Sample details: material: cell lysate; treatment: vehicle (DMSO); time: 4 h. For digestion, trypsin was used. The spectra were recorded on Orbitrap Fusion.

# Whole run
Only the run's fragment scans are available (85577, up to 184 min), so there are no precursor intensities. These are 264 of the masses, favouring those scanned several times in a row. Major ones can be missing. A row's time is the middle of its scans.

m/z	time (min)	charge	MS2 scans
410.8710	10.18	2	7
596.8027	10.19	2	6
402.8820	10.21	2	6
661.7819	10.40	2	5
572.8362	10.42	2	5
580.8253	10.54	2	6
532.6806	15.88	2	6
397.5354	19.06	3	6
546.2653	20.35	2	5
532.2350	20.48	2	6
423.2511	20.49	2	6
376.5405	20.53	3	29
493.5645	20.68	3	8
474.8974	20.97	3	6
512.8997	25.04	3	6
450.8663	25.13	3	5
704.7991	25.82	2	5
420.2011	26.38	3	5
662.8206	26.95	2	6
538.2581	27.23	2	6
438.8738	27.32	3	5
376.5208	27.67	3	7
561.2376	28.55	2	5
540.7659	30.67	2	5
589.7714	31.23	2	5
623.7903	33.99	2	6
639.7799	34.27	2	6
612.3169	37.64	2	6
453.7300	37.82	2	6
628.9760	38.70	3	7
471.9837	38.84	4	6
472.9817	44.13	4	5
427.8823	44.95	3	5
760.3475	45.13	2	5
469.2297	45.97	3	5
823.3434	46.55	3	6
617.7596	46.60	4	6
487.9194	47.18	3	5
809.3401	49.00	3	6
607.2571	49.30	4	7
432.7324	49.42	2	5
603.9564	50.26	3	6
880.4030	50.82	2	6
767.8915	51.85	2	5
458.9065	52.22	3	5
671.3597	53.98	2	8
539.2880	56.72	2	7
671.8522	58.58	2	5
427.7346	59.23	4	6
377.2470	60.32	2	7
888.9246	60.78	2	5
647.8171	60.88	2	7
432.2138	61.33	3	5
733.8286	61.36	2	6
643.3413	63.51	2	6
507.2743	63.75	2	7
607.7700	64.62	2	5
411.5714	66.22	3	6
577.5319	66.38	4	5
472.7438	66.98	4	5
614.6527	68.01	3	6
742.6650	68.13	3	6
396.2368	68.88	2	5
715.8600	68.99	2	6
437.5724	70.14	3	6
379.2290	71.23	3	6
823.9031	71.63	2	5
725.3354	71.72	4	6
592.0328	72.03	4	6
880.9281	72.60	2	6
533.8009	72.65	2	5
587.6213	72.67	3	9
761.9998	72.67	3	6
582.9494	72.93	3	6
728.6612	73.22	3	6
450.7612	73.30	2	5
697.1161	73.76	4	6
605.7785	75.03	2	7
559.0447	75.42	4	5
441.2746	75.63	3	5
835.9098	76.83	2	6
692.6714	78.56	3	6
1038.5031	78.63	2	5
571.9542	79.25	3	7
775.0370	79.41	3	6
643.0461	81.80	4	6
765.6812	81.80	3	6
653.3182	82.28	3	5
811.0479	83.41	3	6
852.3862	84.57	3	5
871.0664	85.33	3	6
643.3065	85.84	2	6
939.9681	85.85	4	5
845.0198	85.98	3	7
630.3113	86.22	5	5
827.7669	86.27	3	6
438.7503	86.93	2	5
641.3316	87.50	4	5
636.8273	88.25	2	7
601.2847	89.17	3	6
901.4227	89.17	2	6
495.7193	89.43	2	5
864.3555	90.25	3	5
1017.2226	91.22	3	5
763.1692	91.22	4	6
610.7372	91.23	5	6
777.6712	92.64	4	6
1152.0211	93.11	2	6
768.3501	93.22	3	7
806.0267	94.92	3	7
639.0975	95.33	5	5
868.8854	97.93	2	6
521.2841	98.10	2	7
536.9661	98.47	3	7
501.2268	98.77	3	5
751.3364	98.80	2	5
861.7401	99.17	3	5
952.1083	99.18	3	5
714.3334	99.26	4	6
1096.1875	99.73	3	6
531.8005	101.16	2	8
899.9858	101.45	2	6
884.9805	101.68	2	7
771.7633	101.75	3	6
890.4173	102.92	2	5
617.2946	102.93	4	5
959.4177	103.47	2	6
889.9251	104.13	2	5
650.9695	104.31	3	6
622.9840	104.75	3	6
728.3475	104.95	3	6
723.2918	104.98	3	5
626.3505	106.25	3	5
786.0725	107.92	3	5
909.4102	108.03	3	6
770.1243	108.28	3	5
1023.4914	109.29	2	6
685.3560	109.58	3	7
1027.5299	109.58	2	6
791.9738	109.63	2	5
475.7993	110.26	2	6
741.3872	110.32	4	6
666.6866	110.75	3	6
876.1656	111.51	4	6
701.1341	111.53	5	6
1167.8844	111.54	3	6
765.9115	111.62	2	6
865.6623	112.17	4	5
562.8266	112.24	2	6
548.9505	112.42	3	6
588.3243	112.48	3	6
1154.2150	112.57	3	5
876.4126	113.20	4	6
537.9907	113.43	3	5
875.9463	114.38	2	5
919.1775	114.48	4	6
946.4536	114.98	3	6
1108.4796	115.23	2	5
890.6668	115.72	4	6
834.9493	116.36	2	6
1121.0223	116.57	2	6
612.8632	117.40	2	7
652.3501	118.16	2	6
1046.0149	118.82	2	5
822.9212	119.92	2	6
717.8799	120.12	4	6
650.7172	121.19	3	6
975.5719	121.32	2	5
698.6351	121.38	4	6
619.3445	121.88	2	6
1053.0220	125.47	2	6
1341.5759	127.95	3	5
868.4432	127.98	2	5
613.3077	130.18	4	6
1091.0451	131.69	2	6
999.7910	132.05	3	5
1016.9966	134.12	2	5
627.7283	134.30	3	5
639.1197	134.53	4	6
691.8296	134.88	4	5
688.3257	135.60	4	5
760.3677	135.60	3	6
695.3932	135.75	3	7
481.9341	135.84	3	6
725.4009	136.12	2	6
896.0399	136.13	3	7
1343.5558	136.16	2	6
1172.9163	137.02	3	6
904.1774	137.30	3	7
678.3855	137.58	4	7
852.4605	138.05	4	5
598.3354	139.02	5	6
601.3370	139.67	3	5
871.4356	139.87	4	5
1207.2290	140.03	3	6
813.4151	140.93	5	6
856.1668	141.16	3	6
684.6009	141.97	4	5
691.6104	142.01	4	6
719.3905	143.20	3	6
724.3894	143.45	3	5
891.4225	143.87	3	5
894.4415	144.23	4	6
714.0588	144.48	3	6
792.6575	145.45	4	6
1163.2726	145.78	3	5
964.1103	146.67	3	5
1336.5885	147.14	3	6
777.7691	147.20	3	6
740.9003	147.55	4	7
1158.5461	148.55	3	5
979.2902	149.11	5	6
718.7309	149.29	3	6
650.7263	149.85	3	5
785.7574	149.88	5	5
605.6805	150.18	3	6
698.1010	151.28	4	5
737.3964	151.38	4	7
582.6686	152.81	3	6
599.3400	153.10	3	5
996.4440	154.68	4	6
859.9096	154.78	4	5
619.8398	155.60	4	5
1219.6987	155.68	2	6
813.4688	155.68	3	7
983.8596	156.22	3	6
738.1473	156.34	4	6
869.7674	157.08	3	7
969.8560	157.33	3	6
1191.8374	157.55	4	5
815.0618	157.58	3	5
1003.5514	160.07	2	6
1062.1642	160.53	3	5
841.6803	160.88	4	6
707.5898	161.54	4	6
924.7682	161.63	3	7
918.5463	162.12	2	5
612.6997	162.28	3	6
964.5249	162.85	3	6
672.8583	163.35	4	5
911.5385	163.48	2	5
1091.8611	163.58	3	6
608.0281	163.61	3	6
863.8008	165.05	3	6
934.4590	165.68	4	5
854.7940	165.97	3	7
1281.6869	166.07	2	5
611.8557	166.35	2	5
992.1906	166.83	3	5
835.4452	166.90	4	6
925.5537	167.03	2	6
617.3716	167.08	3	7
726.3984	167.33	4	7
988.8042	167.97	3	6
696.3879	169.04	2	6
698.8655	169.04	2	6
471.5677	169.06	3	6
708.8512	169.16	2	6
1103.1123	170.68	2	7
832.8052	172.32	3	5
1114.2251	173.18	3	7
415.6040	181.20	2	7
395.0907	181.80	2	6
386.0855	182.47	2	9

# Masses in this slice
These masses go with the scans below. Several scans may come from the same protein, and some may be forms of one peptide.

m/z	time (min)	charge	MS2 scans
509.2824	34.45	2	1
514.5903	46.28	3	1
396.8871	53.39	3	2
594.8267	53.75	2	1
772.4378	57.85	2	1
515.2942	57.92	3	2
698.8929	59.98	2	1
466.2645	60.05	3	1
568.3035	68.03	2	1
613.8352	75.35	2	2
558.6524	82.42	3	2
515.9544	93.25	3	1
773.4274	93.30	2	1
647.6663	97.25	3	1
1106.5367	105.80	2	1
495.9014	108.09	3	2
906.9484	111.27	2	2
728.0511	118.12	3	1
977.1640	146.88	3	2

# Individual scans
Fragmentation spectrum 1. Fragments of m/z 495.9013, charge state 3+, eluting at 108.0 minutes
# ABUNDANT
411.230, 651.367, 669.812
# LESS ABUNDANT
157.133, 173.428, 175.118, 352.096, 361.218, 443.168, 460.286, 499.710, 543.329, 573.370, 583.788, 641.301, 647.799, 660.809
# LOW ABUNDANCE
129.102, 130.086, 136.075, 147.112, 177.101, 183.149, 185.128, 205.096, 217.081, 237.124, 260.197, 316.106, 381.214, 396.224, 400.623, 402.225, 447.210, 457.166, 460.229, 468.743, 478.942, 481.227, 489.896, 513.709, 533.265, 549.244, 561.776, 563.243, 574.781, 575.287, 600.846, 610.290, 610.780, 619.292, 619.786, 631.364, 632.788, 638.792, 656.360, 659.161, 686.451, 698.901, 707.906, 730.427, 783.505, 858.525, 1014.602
What each peak is: no assignments
First choice: no reliable match

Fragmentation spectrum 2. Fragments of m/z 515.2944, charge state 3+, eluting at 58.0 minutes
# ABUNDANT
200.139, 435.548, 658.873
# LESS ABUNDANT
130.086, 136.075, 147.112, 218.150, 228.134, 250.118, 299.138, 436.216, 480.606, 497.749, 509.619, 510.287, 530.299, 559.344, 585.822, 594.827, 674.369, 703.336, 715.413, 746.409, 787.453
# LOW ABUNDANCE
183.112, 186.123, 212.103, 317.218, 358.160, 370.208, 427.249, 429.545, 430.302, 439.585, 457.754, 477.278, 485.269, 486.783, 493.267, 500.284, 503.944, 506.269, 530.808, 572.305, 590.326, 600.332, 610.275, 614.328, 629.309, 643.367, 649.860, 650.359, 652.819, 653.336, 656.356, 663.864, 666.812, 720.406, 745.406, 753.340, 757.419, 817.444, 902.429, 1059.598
What each peak is:
130.086 → y1-NH3
147.112 → y1
186.123 → internal GK
200.139 → a2
218.150 → y2
228.134 → b2
317.218 → y3
358.160 → internal LDE
370.208 → b7-H2O²⁺
430.302 → y4
439.585 → y12³⁺
477.278 → y13³⁺
485.269 → b4
486.783 → y9²⁺
493.267 → b9²⁺
509.619 → precursor-NH3³⁺
530.299 → y10²⁺
559.344 → y5
572.305 → b5
585.822 → y11-H2O²⁺
594.827 → y11²⁺
614.328 → b11²⁺
649.860 → y12-H2O²⁺
650.359 → y12-NH3²⁺
656.356 → y6-H2O
658.873 → y12²⁺
663.864 → b12²⁺
674.369 → y6
715.413 → y13²⁺
757.419 → b7
787.453 → y7
1059.598 → y10
First choice: NLKESGKLDEIVAK
P(correct): 0.99
From: ABC transporter, substrate-binding protein, family 3 (CLOSTASPAR_04848, C0D6F1, [Clostridium] asparagiforme)

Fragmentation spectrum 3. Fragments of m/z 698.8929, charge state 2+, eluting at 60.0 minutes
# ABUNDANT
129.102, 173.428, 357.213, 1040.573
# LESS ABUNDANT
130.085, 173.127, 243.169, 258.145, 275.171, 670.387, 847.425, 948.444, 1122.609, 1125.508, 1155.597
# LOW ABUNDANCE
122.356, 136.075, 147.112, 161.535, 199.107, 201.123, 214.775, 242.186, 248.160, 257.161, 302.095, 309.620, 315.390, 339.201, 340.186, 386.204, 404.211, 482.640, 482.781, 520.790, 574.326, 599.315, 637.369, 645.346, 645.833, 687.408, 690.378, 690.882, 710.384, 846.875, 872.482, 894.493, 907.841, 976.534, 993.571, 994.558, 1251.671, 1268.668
What each peak is:
129.102 → y1-H2O
130.085 → y1-NH3
147.112 → y1
242.186 → b2
257.161 → y2-H2O
258.145 → y2-NH3
275.171 → y2
339.201 → b3-H2O
340.186 → b3-NH3
357.213 → b3
386.204 → y3-H2O
404.211 → y3
520.790 → y10²⁺
574.326 → y5
687.408 → y6
690.378 → precursor-NH3²⁺
690.882 → precursor-NH3²⁺ 13C
710.384 → b7
872.482 → y8
894.493 → b9
976.534 → b10-NH3
993.571 → b10
1040.573 → y10
1122.609 → b11
1155.597 → y11
1251.671 → y12-NH3
1268.668 → y12
First choice: KLDPAGQLAVEQK
P(correct): 0.99
From: 4Fe-4S binding domain protein (CLOSTASPAR_00213, C0CTB5, [Clostridium] asparagiforme)

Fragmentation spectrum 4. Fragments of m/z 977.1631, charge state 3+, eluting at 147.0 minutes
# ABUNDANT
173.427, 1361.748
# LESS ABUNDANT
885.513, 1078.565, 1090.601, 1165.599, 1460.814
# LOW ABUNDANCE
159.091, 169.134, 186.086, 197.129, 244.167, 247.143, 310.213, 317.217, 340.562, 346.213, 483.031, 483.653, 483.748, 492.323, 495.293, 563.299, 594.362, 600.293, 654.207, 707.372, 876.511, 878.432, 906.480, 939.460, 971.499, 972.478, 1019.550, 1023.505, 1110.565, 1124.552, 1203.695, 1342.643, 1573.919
What each peak is:
244.167 → y5²⁺
247.143 → b2
317.217 → y3
346.213 → b3
971.499 → precursor-NH3³⁺
972.478 → b9-NH3
1023.505 → y9
1124.552 → y10
1342.643 → y12
First choice: VFVEQTDGLKILDEAFTDEEYAVAVK
P(correct): 0.90
From: ABC transporter, substrate-binding protein, family 3 (CLOSTASPAR_04848, C0D6F1, [Clostridium] asparagiforme)
Likely co-fragmented peptide: GQPVLVGTIAIETSELLSK, charge 2, m/z 978.06; its peaks: b2 186.086, b5 495.293, b6 594.362, y8 906.480, y10 1090.601, y13 1361.748, y14 1460.814

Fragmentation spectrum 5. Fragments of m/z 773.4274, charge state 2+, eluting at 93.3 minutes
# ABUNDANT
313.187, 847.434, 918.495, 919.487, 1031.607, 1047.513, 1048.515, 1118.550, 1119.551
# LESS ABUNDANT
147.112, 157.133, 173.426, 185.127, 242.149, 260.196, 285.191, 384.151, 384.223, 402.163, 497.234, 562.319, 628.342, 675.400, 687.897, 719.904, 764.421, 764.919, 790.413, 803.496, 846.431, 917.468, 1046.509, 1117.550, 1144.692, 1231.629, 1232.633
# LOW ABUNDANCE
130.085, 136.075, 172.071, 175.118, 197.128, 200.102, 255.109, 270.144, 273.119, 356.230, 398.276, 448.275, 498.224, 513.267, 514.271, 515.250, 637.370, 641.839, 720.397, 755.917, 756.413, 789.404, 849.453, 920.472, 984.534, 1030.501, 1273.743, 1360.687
What each peak is:
130.085 → y1-NH3
147.112 → y1
172.071 → b2
255.109 → b3-H2O
260.196 → y2
273.119 → b3
356.230 → internal KIN
384.151 → b4-H2O
402.163 → b4
448.275 → y4
497.234 → b5-H2O
498.224 → b5-NH3
515.250 → b5
562.319 → y5
637.370 → y11²⁺
675.400 → y6
687.897 → y12²⁺
764.421 → precursor-H2O²⁺
764.919 → precursor-NH3²⁺
803.496 → y7
984.534 → b9
1031.607 → y9
1144.692 → y10
1273.743 → y11
First choice: GNTELLDKINSTLK
P(correct): 0.99
From: ABC transporter, substrate-binding protein, family 3 (CLOSTASPAR_04848, C0D6F1, [Clostridium] asparagiforme)
Likely co-fragmented peptide: IAGALAEAGGTLDEVR, charge 2, m/z 771.91; its peaks: y1 175.118, b2 185.127, b3 242.149, b4 313.187, y7 789.404, y8 846.431, y9 917.468, y10 1046.509, y11 1117.550

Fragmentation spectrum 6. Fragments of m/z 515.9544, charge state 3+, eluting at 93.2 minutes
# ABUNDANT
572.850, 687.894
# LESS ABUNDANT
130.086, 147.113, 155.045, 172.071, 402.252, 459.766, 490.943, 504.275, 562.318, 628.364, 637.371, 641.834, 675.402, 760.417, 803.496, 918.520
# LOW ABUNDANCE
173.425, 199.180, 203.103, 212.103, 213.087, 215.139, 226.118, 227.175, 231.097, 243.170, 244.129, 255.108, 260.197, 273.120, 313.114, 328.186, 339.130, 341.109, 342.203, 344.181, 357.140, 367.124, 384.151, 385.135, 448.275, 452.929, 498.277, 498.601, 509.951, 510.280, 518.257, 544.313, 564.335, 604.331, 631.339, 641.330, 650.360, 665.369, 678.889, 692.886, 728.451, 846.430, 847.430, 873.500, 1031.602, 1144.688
The same neutral mass as scan 5, in a different charge state and at about the same time. Recurring here: scan 5's y4, y5, y6, y7, y9, y10, y11²⁺ and y12²⁺.
What each peak is:
130.086 → y1-NH3
147.113 → y1
155.045 → b2-NH3
172.071 → b2
199.180 → internal LL-CO
203.103 → internal TE-CO
213.087 → internal TE-H2O
215.139 → internal TL
227.175 → internal LL
231.097 → internal TE
243.170 → y2-NH3
244.129 → internal DK
255.108 → b3-H2O
260.197 → y2
273.120 → b3
342.203 → internal LLD
344.181 → internal TEL
384.151 → b4-H2O
385.135 → b4-NH3
402.252 → y7²⁺
448.275 → y4
459.766 → y8²⁺
509.951 → precursor-H2O³⁺
510.280 → precursor-NH3³⁺
544.313 → y5-H2O
562.318 → y5
564.335 → y10-NH3²⁺
572.850 → y10²⁺
628.364 → y11-H2O²⁺
637.371 → y11²⁺
675.402 → y6
678.889 → y12-H2O²⁺
687.894 → y12²⁺
803.496 → y7
918.520 → y8
1031.602 → y9
1144.688 → y10
First choice: GNTELLDKINSTLK
P(correct): 0.99
From: ABC transporter, substrate-binding protein, family 3 (CLOSTASPAR_04848, C0D6F1, [Clostridium] asparagiforme)

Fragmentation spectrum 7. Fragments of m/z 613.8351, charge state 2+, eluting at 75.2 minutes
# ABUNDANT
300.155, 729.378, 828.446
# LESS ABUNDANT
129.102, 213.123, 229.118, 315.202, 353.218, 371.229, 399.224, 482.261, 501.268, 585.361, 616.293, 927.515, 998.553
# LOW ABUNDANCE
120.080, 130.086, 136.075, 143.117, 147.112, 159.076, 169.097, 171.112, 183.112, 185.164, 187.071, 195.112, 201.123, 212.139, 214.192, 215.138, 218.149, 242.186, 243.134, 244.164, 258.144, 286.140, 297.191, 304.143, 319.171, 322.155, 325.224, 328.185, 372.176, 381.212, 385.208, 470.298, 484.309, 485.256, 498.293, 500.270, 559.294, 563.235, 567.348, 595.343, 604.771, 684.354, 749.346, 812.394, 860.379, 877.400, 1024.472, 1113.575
What each peak is:
129.102 → y1-H2O
130.086 → y1-NH3
143.117 → internal AV-CO
147.112 → y1
159.076 → internal DA-CO
169.097 → internal PA
171.112 → internal AV
187.071 → internal DA
201.123 → a2
218.149 → y2
229.118 → b2
286.140 → internal DAV
297.191 → y3-H2O
300.155 → b3
315.202 → y3
328.185 → internal VID
371.229 → a4
381.212 → b4-H2O
385.208 → internal DAVV
399.224 → b4
470.298 → a5
498.293 → b5
501.268 → y5
616.293 → y6
729.378 → y7
828.446 → y8
927.515 → y9
998.553 → y10
1113.575 → y11
First choice: IDAVVIDGEPAK
P(correct): 0.99
From: ABC transporter, substrate-binding protein, family 3 (CLOSTASPAR_04848, C0D6F1, [Clostridium] asparagiforme)

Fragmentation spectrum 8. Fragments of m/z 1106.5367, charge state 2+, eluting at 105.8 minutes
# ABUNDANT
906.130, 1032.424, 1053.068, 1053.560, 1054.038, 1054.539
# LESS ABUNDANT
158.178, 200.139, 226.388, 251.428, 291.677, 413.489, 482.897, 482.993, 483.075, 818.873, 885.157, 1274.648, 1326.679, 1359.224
What each peak is: no assignments
First choice: not identified

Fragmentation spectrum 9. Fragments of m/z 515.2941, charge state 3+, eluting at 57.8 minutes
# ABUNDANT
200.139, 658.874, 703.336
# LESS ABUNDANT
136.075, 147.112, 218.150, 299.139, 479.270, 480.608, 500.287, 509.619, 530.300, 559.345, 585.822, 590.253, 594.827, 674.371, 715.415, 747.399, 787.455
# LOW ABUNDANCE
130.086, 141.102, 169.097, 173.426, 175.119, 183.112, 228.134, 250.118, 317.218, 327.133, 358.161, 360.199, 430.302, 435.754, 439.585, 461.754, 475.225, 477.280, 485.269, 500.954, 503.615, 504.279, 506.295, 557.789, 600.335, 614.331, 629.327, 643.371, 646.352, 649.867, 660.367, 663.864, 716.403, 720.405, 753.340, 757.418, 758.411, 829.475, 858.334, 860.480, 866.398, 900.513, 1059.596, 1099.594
The same precursor as scan 2 and at about the same time. Recurring here: scan 2's y7, y10, y10²⁺, y11²⁺, y12²⁺, y12³⁺, y13²⁺ and y13³⁺.
What each peak is:
130.086 → y1-NH3
147.112 → y1
200.139 → a2
218.150 → y2
228.134 → b2
317.218 → y3
358.161 → internal LDE
430.302 → y4
435.754 → b8²⁺
439.585 → y12³⁺
477.280 → y13³⁺
485.269 → b4
509.619 → precursor-NH3³⁺
530.300 → y10²⁺
557.789 → b10²⁺
559.345 → y5
585.822 → y11-H2O²⁺
594.827 → y11²⁺
614.331 → b11²⁺
629.327 → b6
649.867 → y12-H2O²⁺
658.874 → y12²⁺
663.864 → b12²⁺
674.371 → y6
715.415 → y13²⁺
757.418 → b7
787.455 → y7
1059.596 → y10
First choice: NLKESGKLDEIVAK
P(correct): 0.99
From: ABC transporter, substrate-binding protein, family 3 (CLOSTASPAR_04848, C0D6F1, [Clostridium] asparagiforme)

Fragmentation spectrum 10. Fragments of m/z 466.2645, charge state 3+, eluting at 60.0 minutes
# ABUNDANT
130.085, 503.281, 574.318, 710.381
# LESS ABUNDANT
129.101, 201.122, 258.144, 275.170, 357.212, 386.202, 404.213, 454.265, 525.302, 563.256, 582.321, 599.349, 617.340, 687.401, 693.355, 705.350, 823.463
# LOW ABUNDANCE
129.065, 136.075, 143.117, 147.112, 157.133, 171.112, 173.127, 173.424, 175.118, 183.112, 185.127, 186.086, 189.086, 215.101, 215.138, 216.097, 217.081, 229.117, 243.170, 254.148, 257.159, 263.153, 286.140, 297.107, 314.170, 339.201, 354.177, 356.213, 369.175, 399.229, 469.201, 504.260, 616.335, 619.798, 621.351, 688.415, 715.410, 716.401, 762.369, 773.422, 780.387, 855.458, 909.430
The same neutral mass as scan 3, at another charge and at about the same time. Shared peaks include that scan's b3, b7, y1, y2, y3, y5 and y6.
What each peak is:
129.065 → internal AG
129.101 → y1-H2O
130.085 → y1-NH3
143.117 → internal AV-CO
147.112 → y1
157.133 → internal LA-CO
171.112 → internal AV
185.127 → internal LA
186.086 → internal GQ
201.122 → internal LD-CO
229.117 → internal LD
254.148 → b5-H2O²⁺
257.159 → y2-H2O
258.144 → y2-NH3
263.153 → b5²⁺
275.170 → y2
339.201 → b3-H2O
354.177 → internal PAGQ
357.212 → b3
386.202 → y3-H2O
399.229 → y7-H2O²⁺
404.213 → y3
454.265 → b4
503.281 → y4
525.302 → b5
574.318 → y5
582.321 → b6
687.401 → y6
693.355 → b7-NH3
710.381 → b7
823.463 → b8
855.458 → y8-NH3
First choice: KLDPAGQLAVEQK
P(correct): 0.99
From: 4Fe-4S binding domain protein (CLOSTASPAR_00213, C0CTB5, [Clostridium] asparagiforme)

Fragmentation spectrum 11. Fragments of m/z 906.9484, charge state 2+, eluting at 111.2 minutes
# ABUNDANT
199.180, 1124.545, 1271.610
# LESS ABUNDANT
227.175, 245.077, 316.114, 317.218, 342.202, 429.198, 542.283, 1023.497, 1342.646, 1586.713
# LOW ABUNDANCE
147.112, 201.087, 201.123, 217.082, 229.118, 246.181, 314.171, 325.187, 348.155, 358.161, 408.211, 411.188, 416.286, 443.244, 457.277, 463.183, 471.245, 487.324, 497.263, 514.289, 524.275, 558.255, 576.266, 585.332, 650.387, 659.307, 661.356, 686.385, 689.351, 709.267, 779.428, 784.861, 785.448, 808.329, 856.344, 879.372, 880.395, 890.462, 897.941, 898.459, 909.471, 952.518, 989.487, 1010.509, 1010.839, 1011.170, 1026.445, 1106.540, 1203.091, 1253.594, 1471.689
Relative to scan 4, this peptide measures about 1116.59 Da lighter. Recurring here: that scan's y3, y9, y10 and y12.
What each peak is:
147.112 → y1
199.180 → a2
201.087 → internal EA
201.123 → internal LD-CO
217.082 → internal TD
227.175 → b2
229.118 → internal LD
245.077 → internal DE
246.181 → y2
316.114 → internal DEA
317.218 → y3
342.202 → b3
348.155 → internal EAF
358.161 → internal LDE
416.286 → y4
429.198 → internal LDEA
463.183 → internal DEAF
471.245 → b4
487.324 → y5
514.289 → a5
524.275 → b5-H2O
542.283 → b5
650.387 → y6
661.356 → a6
689.351 → b6
779.428 → y7
784.861 → y14-H2O²⁺
890.462 → y8-H2O
897.941 → precursor-H2O²⁺
1023.497 → y9
1106.540 → y10-H2O
1124.545 → y10
1253.594 → y11-H2O
1271.610 → y11
1342.646 → y12
1471.689 → y13
1586.713 → y14
First choice: ILDEAFTDEEYAVAVK
P(correct): 0.99
From: ABC transporter, substrate-binding protein, family 3 (CLOSTASPAR_04848, C0D6F1, [Clostridium] asparagiforme)

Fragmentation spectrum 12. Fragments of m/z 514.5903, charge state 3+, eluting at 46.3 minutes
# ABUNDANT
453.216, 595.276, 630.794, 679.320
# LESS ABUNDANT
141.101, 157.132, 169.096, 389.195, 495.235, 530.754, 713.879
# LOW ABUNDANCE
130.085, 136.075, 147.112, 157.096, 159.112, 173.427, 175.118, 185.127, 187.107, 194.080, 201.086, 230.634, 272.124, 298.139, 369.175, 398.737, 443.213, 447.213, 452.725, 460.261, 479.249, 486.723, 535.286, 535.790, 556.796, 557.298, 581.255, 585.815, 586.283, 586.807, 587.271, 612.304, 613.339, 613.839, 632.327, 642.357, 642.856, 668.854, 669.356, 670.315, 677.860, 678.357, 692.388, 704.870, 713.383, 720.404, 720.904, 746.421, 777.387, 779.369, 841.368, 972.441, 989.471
What each peak is:
141.101 → internal PA-CO
157.132 → a2
169.096 → internal PA
175.118 → y1
185.127 → b2
201.086 → internal AE
230.634 → y3²⁺
272.124 → internal AEA
298.139 → internal PAE
369.175 → internal PAEA
389.195 → y6²⁺
453.216 → y12³⁺
460.261 → y3
486.723 → y8-NH3²⁺
495.235 → y8²⁺
530.754 → y9²⁺
535.286 → b6-H2O
581.255 → internal PAEAPD
595.276 → y10²⁺
630.794 → y11²⁺
670.315 → y12-H2O²⁺
679.320 → y12²⁺
777.387 → y6
972.441 → y8-NH3
989.471 → y8
First choice: AIPAEAPDTTDRER
P(correct): 0.99
From: 4Fe-4S binding domain protein (CLOSTASPAR_00213, C0CTB5, [Clostridium] asparagiforme)

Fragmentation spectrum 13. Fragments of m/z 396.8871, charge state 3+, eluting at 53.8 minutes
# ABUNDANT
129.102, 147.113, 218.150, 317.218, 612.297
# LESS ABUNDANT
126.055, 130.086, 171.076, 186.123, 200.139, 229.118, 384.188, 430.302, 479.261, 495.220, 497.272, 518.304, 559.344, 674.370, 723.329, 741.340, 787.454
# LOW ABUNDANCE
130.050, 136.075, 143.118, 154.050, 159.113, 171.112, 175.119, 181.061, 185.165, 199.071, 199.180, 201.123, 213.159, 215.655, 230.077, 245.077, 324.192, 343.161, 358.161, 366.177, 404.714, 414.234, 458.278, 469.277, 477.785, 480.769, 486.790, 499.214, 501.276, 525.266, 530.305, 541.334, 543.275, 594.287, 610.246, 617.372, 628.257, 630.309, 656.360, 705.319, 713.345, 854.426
Relative to scan 9, this peptide measures about 355.22 Da lighter. Recurring here: that scan's y1, y2, y3, y4, y5, y6, y7 and y10²⁺.
What each peak is:
129.102 → y1-H2O
130.086 → y1-NH3
143.118 → internal VA-CO
147.113 → y1
159.113 → y3²⁺
171.112 → internal VA
185.165 → internal IV-CO
186.123 → internal GK
199.071 → b2-H2O
200.139 → y2-H2O
201.123 → y2-NH3
213.159 → internal IV
215.655 → y4²⁺
218.150 → y2
229.118 → internal LD
245.077 → internal DE
317.218 → y3
358.161 → internal LDE
384.188 → b4-H2O
414.234 → internal GKLD
430.302 → y4
458.278 → y8²⁺
477.785 → y9-H2O²⁺
486.790 → y9²⁺
497.272 → b5-H2O
530.305 → y10²⁺
541.334 → y5-H2O
559.344 → y5
612.297 → b6-H2O
630.309 → b6
656.360 → y6-H2O
674.370 → y6
741.340 → b7-H2O
787.454 → y7
854.426 → b8-H2O
First choice: ESGKLDEIVAK
P(correct): 0.99
From: ABC transporter, substrate-binding protein, family 3 (CLOSTASPAR_04848, C0D6F1, [Clostridium] asparagiforme)

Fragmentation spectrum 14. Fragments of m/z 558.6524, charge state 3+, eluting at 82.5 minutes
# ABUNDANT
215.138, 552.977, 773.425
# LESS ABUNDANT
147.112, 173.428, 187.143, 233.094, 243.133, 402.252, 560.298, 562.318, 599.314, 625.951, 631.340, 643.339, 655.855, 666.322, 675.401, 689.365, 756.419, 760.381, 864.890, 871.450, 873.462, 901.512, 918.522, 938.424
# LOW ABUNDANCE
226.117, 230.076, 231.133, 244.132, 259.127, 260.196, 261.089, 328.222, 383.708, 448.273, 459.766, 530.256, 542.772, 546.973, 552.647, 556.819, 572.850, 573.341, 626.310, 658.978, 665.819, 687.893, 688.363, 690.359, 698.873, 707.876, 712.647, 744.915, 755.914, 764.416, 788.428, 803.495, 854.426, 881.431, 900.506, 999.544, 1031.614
Relative to scan 6, the neutral mass is about 128.09 Da heavier. The peaks in common include scan 6's y6, y7, y7²⁺, y8, y8²⁺, y9, y10²⁺ and y12²⁺.
What each peak is:
147.112 → y1
187.143 → internal TL-CO
215.138 → internal TL
243.133 → internal EL
260.196 → y2
402.252 → y7²⁺
448.273 → y4
459.766 → y8²⁺
530.256 → b5
552.647 → precursor-H2O³⁺
552.977 → precursor-NH3³⁺
556.819 → b10²⁺
562.318 → y5
572.850 → y10²⁺
626.310 → b6-NH3
643.339 → b6
675.401 → y6
687.893 → y12²⁺
698.873 → b13-H2O²⁺
707.876 → b13²⁺
744.915 → y13²⁺
755.914 → b14-NH3²⁺
756.419 → b7
764.416 → b14²⁺
773.425 → y14²⁺
803.495 → y7
854.426 → b8-NH3
871.450 → b8
900.506 → y8-H2O
918.522 → y8
999.544 → b9
1031.614 → y9
First choice: KGNTELLDKINSTLK
P(correct): 0.99
From: ABC transporter, substrate-binding protein, family 3 (CLOSTASPAR_04848, C0D6F1, [Clostridium] asparagiforme)

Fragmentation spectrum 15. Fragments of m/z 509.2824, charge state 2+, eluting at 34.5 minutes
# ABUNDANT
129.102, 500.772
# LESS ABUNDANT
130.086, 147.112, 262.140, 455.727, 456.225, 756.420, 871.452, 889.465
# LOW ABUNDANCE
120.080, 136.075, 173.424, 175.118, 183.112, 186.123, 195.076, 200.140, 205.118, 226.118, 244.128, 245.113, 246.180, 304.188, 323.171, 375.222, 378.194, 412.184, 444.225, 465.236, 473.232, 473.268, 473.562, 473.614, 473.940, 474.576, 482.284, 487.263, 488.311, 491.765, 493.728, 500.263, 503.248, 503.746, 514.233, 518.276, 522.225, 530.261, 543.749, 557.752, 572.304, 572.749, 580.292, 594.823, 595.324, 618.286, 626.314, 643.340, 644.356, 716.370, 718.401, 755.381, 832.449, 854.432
Relative to scan 14, the neutral mass is about 656.39 Da lighter. The peaks in common include scan 14's b5, b6, b7, b8 and y1. Shifted by that mass: scan 14's y8 to 262.140 (y2 here), y9 to 375.222 (y3 here).
What each peak is:
129.102 → y1-H2O
130.086 → y1-NH3
147.112 → y1
186.123 → b2
244.128 → y2-H2O
245.113 → y2-NH3
262.140 → y2
375.222 → y3
488.311 → y4
500.772 → precursor-NH3²⁺
530.261 → b5
626.314 → b6-NH3
643.340 → b6
718.401 → y6
756.420 → b7
832.449 → y7
854.432 → b8-NH3
871.452 → b8
889.465 → y8
First choice: KGNTELLDK
P(correct): 0.99
From: ABC transporter, substrate-binding protein, family 3 (CLOSTASPAR_04848, C0D6F1, [Clostridium] asparagiforme)

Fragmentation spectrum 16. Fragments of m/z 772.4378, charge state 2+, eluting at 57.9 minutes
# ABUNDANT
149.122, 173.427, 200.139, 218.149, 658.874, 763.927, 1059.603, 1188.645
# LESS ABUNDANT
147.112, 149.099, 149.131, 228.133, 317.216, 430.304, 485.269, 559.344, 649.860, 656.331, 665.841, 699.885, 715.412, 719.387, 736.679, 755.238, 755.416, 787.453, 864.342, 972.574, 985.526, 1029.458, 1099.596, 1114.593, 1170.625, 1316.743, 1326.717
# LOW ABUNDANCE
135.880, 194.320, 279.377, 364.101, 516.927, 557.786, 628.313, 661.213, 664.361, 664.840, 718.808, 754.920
Same neutral mass as scan 2, at another charge and at about the same time. The peaks in common include that scan's y2, y3, y4, y5, y7, y10, y12²⁺ and y13²⁺.
What each peak is:
147.112 → y1
200.139 → a2
218.149 → y2
228.133 → b2
317.216 → y3
430.304 → y4
485.269 → b4
557.786 → b10²⁺
559.344 → y5
649.860 → y12-H2O²⁺
658.874 → y12²⁺
715.412 → y13²⁺
763.927 → precursor-NH3²⁺
787.453 → y7
972.574 → y9
985.526 → b9
1059.603 → y10
1170.625 → y11-H2O
1188.645 → y11
1316.743 → y12
1326.717 → b12
First choice: NLKESGKLDEIVAK
P(correct): 0.99
From: ABC transporter, substrate-binding protein, family 3 (CLOSTASPAR_04848, C0D6F1, [Clostridium] asparagiforme)

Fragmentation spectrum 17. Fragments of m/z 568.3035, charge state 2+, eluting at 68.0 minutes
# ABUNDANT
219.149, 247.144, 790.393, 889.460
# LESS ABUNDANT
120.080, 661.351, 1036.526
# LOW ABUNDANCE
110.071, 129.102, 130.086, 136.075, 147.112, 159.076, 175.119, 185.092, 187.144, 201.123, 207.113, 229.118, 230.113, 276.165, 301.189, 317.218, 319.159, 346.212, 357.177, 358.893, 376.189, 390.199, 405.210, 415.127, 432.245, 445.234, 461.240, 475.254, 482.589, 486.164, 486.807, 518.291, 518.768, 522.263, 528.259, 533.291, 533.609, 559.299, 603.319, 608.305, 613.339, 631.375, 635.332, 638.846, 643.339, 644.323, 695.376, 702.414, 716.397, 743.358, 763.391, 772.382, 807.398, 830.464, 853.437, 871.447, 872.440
What each peak is:
120.080 → F immonium
129.102 → y1-H2O
130.086 → y1-NH3
147.112 → y1
201.123 → internal VE-CO
219.149 → a2
229.118 → internal VE
230.113 → internal QT
247.144 → b2
317.218 → y3
346.212 → b3
357.177 → internal VEQ
376.189 → internal FVE
432.245 → y4
445.234 → y8²⁺
475.254 → b4
518.768 → y9²⁺
533.291 → y5
559.299 → precursor-H2O²⁺
643.339 → y6-H2O
644.323 → y6-NH3
661.351 → y6
772.382 → y7-H2O
790.393 → y7
871.447 → y8-H2O
872.440 → y8-NH3
889.460 → y8
1036.526 → y9
First choice: VFVEQTDGLK
P(correct): 0.99
From: ABC transporter, substrate-binding protein, family 3 (CLOSTASPAR_04848, C0D6F1, [Clostridium] asparagiforme)

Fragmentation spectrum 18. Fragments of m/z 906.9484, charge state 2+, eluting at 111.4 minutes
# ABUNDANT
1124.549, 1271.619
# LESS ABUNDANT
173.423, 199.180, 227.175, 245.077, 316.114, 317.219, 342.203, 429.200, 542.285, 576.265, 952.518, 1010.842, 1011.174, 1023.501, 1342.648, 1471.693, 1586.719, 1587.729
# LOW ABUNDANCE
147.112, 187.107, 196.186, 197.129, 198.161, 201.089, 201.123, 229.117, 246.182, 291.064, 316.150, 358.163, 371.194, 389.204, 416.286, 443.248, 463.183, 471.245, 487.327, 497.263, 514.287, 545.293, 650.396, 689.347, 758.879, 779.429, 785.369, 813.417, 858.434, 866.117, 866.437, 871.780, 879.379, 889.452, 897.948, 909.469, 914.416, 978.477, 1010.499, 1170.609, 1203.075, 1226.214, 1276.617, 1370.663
Same precursor as scan 11 and at about the same time. The peaks in common include that scan's y6, y7, y9, y10, y11, y12, y13 and y14.
What each peak is:
147.112 → y1
199.180 → a2
201.089 → internal EA
201.123 → internal LD-CO
227.175 → b2
229.117 → internal LD
245.077 → internal DE
246.182 → y2
316.114 → internal DEA
317.219 → y3
342.203 → b3
358.163 → internal LDE
416.286 → y4
429.200 → internal LDEA
443.248 → a4
463.183 → internal DEAF
471.245 → b4
487.327 → y5
514.287 → a5
542.285 → b5
650.396 → y6
689.347 → b6
779.429 → y7
897.948 → precursor-H2O²⁺
1023.501 → y9
1124.549 → y10
1271.619 → y11
1342.648 → y12
1471.693 → y13
1586.719 → y14
1587.729 → y14 13C
First choice: ILDEAFTDEEYAVAVK
P(correct): 0.99
From: ABC transporter, substrate-binding protein, family 3 (CLOSTASPAR_04848, C0D6F1, [Clostridium] asparagiforme)

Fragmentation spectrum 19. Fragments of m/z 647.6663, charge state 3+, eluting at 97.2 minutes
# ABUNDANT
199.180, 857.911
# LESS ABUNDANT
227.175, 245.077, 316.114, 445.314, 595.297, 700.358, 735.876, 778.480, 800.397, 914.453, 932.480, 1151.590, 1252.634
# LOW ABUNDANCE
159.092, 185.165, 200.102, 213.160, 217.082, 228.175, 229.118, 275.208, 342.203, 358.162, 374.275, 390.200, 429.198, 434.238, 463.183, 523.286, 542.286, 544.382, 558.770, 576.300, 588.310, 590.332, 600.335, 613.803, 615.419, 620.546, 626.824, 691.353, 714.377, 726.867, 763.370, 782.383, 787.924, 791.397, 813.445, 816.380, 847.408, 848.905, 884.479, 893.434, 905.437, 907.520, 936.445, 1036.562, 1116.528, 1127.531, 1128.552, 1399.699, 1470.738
Relative to scan 11, the neutral mass is about 128.09 Da heavier. Shared peaks include scan 11's b2, b3 and b5. Shifted by that mass: scan 11's y1 to 275.208 (y2 here), y2 to 374.275 (y3 here), y3 to 445.314 (y4 here), y4 to 544.382 (y5 here), y5 to 615.419 (y6 here).
What each peak is:
199.180 → a2
217.082 → internal TD
227.175 → b2
229.118 → internal LD
245.077 → internal DE
275.208 → y2
316.114 → internal DEA
342.203 → b3
358.162 → internal LDE
374.275 → y3
429.198 → internal LDEA
445.314 → y4
463.183 → internal DEAF
542.286 → b5
544.382 → y5
576.300 → y10²⁺
615.419 → y6
626.824 → y11²⁺
691.353 → y12-H2O²⁺
700.358 → y12²⁺
726.867 → y13-H2O²⁺
735.876 → y13²⁺
778.480 → y7
791.397 → y14-H2O²⁺
800.397 → y14²⁺
848.905 → y15-H2O²⁺
857.911 → y15²⁺
905.437 → b8
907.520 → y8
914.453 → y16²⁺
1036.562 → y9
1151.590 → y10
1252.634 → y11
1399.699 → y12
1470.738 → y13
First choice: ILDEAFTDEEYAVAVKK
P(correct): 0.99
From: ABC transporter, substrate-binding protein, family 3 (CLOSTASPAR_04848, C0D6F1, [Clostridium] asparagiforme)

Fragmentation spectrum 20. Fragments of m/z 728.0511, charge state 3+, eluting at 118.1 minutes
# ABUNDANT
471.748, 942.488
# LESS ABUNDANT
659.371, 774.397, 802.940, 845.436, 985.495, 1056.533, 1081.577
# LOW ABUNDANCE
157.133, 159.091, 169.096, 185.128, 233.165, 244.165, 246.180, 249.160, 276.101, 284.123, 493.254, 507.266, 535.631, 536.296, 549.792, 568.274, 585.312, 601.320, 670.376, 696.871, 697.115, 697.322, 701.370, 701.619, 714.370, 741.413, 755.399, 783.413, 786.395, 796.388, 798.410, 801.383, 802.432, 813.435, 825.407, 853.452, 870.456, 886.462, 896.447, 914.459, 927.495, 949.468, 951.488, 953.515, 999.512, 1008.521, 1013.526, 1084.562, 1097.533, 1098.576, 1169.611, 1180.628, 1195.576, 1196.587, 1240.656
What each peak is:
157.133 → a2
159.091 → W immonium
169.096 → internal AP
185.128 → b2
246.180 → y2
284.123 → internal PAD
471.748 → y9²⁺
493.254 → b8²⁺
507.266 → y10²⁺
549.792 → b9²⁺
568.274 → internal PADGQV
585.312 → b10²⁺
659.371 → y6
774.397 → y7
845.436 → y8
853.452 → b7-NH3
942.488 → y9
985.495 → b8
999.512 → y18²⁺
1013.526 → y10
1084.562 → y11
1098.576 → b9
1169.611 → b10
1180.628 → y12-NH3
1240.656 → b11
First choice: AIWEKLEDLAAPADGQVEVK
P(correct): 0.99
From: 4Fe-4S binding domain protein (CLOSTASPAR_00213, C0CTB5, [Clostridium] asparagiforme)

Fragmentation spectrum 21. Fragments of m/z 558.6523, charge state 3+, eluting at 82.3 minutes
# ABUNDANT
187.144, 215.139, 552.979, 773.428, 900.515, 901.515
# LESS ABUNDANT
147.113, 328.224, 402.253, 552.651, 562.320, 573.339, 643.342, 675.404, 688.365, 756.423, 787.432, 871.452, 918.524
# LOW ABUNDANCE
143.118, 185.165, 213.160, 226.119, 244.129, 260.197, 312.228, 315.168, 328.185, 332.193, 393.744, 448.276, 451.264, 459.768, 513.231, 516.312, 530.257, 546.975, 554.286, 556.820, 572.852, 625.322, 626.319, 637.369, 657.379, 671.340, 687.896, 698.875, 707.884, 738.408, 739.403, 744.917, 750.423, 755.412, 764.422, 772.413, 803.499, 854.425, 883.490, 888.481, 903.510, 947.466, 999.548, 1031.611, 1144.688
Same precursor as scan 14 and at about the same time. The peaks in common include scan 14's y7²⁺, y8, y8²⁺, y9, y10²⁺, y12²⁺, y13²⁺ and y14²⁺.
What each peak is:
147.113 → y1
187.144 → internal TL-CO
215.139 → internal TL
244.129 → internal DK
260.197 → y2
315.168 → internal INS
393.744 → y7-NH3²⁺
402.253 → y7²⁺
448.276 → y4
459.768 → y8²⁺
513.231 → b5-NH3
516.312 → y9²⁺
530.257 → b5
552.651 → precursor-H2O³⁺
552.979 → precursor-NH3³⁺
556.820 → b10²⁺
562.320 → y5
572.852 → y10²⁺
626.319 → b6-NH3
637.369 → y11²⁺
643.342 → b6
675.404 → y6
687.896 → y12²⁺
698.875 → b13-H2O²⁺
707.884 → b13²⁺
738.408 → b7-H2O
739.403 → b7-NH3
744.917 → y13²⁺
755.412 → b14-H2O²⁺
756.423 → b7
764.422 → b14²⁺
773.428 → y14²⁺
803.499 → y7
854.425 → b8-NH3
871.452 → b8
900.515 → y8-H2O
918.524 → y8
999.548 → b9
1031.611 → y9
1144.688 → y10
First choice: KGNTELLDKINSTLK
P(correct): 0.99
From: ABC transporter, substrate-binding protein, family 3 (CLOSTASPAR_04848, C0D6F1, [Clostridium] asparagiforme)

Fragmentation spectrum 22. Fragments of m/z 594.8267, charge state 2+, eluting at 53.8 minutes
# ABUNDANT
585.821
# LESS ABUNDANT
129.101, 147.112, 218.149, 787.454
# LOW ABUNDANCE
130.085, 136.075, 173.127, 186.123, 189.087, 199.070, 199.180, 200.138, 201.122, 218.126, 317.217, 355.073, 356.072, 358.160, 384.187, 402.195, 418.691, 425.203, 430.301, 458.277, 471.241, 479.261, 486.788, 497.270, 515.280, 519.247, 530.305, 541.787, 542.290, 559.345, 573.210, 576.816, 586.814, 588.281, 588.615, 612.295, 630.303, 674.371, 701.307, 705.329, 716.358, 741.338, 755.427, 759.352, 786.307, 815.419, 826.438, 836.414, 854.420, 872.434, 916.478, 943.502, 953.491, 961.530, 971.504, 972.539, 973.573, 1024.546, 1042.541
Same neutral mass as scan 13, at another charge and at about the same time. Recurring here: that scan's y3, y4, y5, y6, y7, y8²⁺, y9²⁺ and y10²⁺.
What each peak is:
129.101 → y1-H2O
130.085 → y1-NH3
147.112 → y1
186.123 → internal GK
189.087 → a2
199.070 → b2-H2O
200.138 → y2-H2O
201.122 → y2-NH3
218.149 → y2
317.217 → y3
358.160 → internal LDE
384.187 → b4-H2O
402.195 → b4
430.301 → y4
458.277 → y8²⁺
471.241 → internal LDEI
486.788 → y9²⁺
497.270 → b5-H2O
515.280 → b5
530.305 → y10²⁺
559.345 → y5
585.821 → precursor-H2O²⁺
612.295 → b6-H2O
630.303 → b6
674.371 → y6
741.338 → b7-H2O
759.352 → b7
787.454 → y7
854.420 → b8-H2O
872.434 → b8
943.502 → a9
953.491 → b9-H2O
971.504 → b9
1042.541 → b10
First choice: ESGKLDEIVAK
P(correct): 0.99
From: ABC transporter, substrate-binding protein, family 3 (CLOSTASPAR_04848, C0D6F1, [Clostridium] asparagiforme)

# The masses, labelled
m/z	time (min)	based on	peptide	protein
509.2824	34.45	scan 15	KGNTELLDK	ABC transporter, substrate-binding protein, family 3 (C0D6F1)
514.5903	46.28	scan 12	AIPAEAPDTTDRER	4Fe-4S binding domain protein (C0CTB5)
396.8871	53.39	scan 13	ESGKLDEIVAK	ABC transporter, substrate-binding protein, family 3 (C0D6F1)
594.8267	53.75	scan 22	ESGKLDEIVAK	ABC transporter, substrate-binding protein, family 3 (C0D6F1)
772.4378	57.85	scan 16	NLKESGKLDEIVAK	ABC transporter, substrate-binding protein, family 3 (C0D6F1)
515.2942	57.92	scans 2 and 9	NLKESGKLDEIVAK	ABC transporter, substrate-binding protein, family 3 (C0D6F1)
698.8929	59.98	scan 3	KLDPAGQLAVEQK	4Fe-4S binding domain protein (C0CTB5)
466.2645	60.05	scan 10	KLDPAGQLAVEQK	4Fe-4S binding domain protein (C0CTB5)
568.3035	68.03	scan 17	VFVEQTDGLK	ABC transporter, substrate-binding protein, family 3 (C0D6F1)
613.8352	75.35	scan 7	IDAVVIDGEPAK	ABC transporter, substrate-binding protein, family 3 (C0D6F1)
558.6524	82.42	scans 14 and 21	KGNTELLDKINSTLK	ABC transporter, substrate-binding protein, family 3 (C0D6F1)
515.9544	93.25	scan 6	GNTELLDKINSTLK	ABC transporter, substrate-binding protein, family 3 (C0D6F1)
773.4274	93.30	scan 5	GNTELLDKINSTLK	ABC transporter, substrate-binding protein, family 3 (C0D6F1)
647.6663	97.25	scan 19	ILDEAFTDEEYAVAVKK	ABC transporter, substrate-binding protein, family 3 (C0D6F1)
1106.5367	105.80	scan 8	unlabelled	-
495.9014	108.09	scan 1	unlabelled	-
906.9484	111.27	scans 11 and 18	ILDEAFTDEEYAVAVK	ABC transporter, substrate-binding protein, family 3 (C0D6F1)
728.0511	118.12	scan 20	AIWEKLEDLAAPADGQVEVK	4Fe-4S binding domain protein (C0CTB5)
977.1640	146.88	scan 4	VFVEQTDGLKILDEAFTDEEYAVAVK	ABC transporter, substrate-binding protein, family 3 (C0D6F1)

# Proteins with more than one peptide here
- Scans 2, 4, 5, 6, 7, 9, 11, 13, 14, 15, 16, 17, 18, 19, 21 and 22: 10 peptides of ABC transporter, substrate-binding protein, family 3 (CLOSTASPAR_04848, C0D6F1, [Clostridium] asparagiforme). These scans cover residues 216-282 of its 287 residues.
- Scans 3, 10, 12 and 20: 3 peptides of 4Fe-4S binding domain protein (CLOSTASPAR_00213, C0CTB5, [Clostridium] asparagiforme). These scans cover residues 182-201, 236-249 and 266-278 of its 293 residues.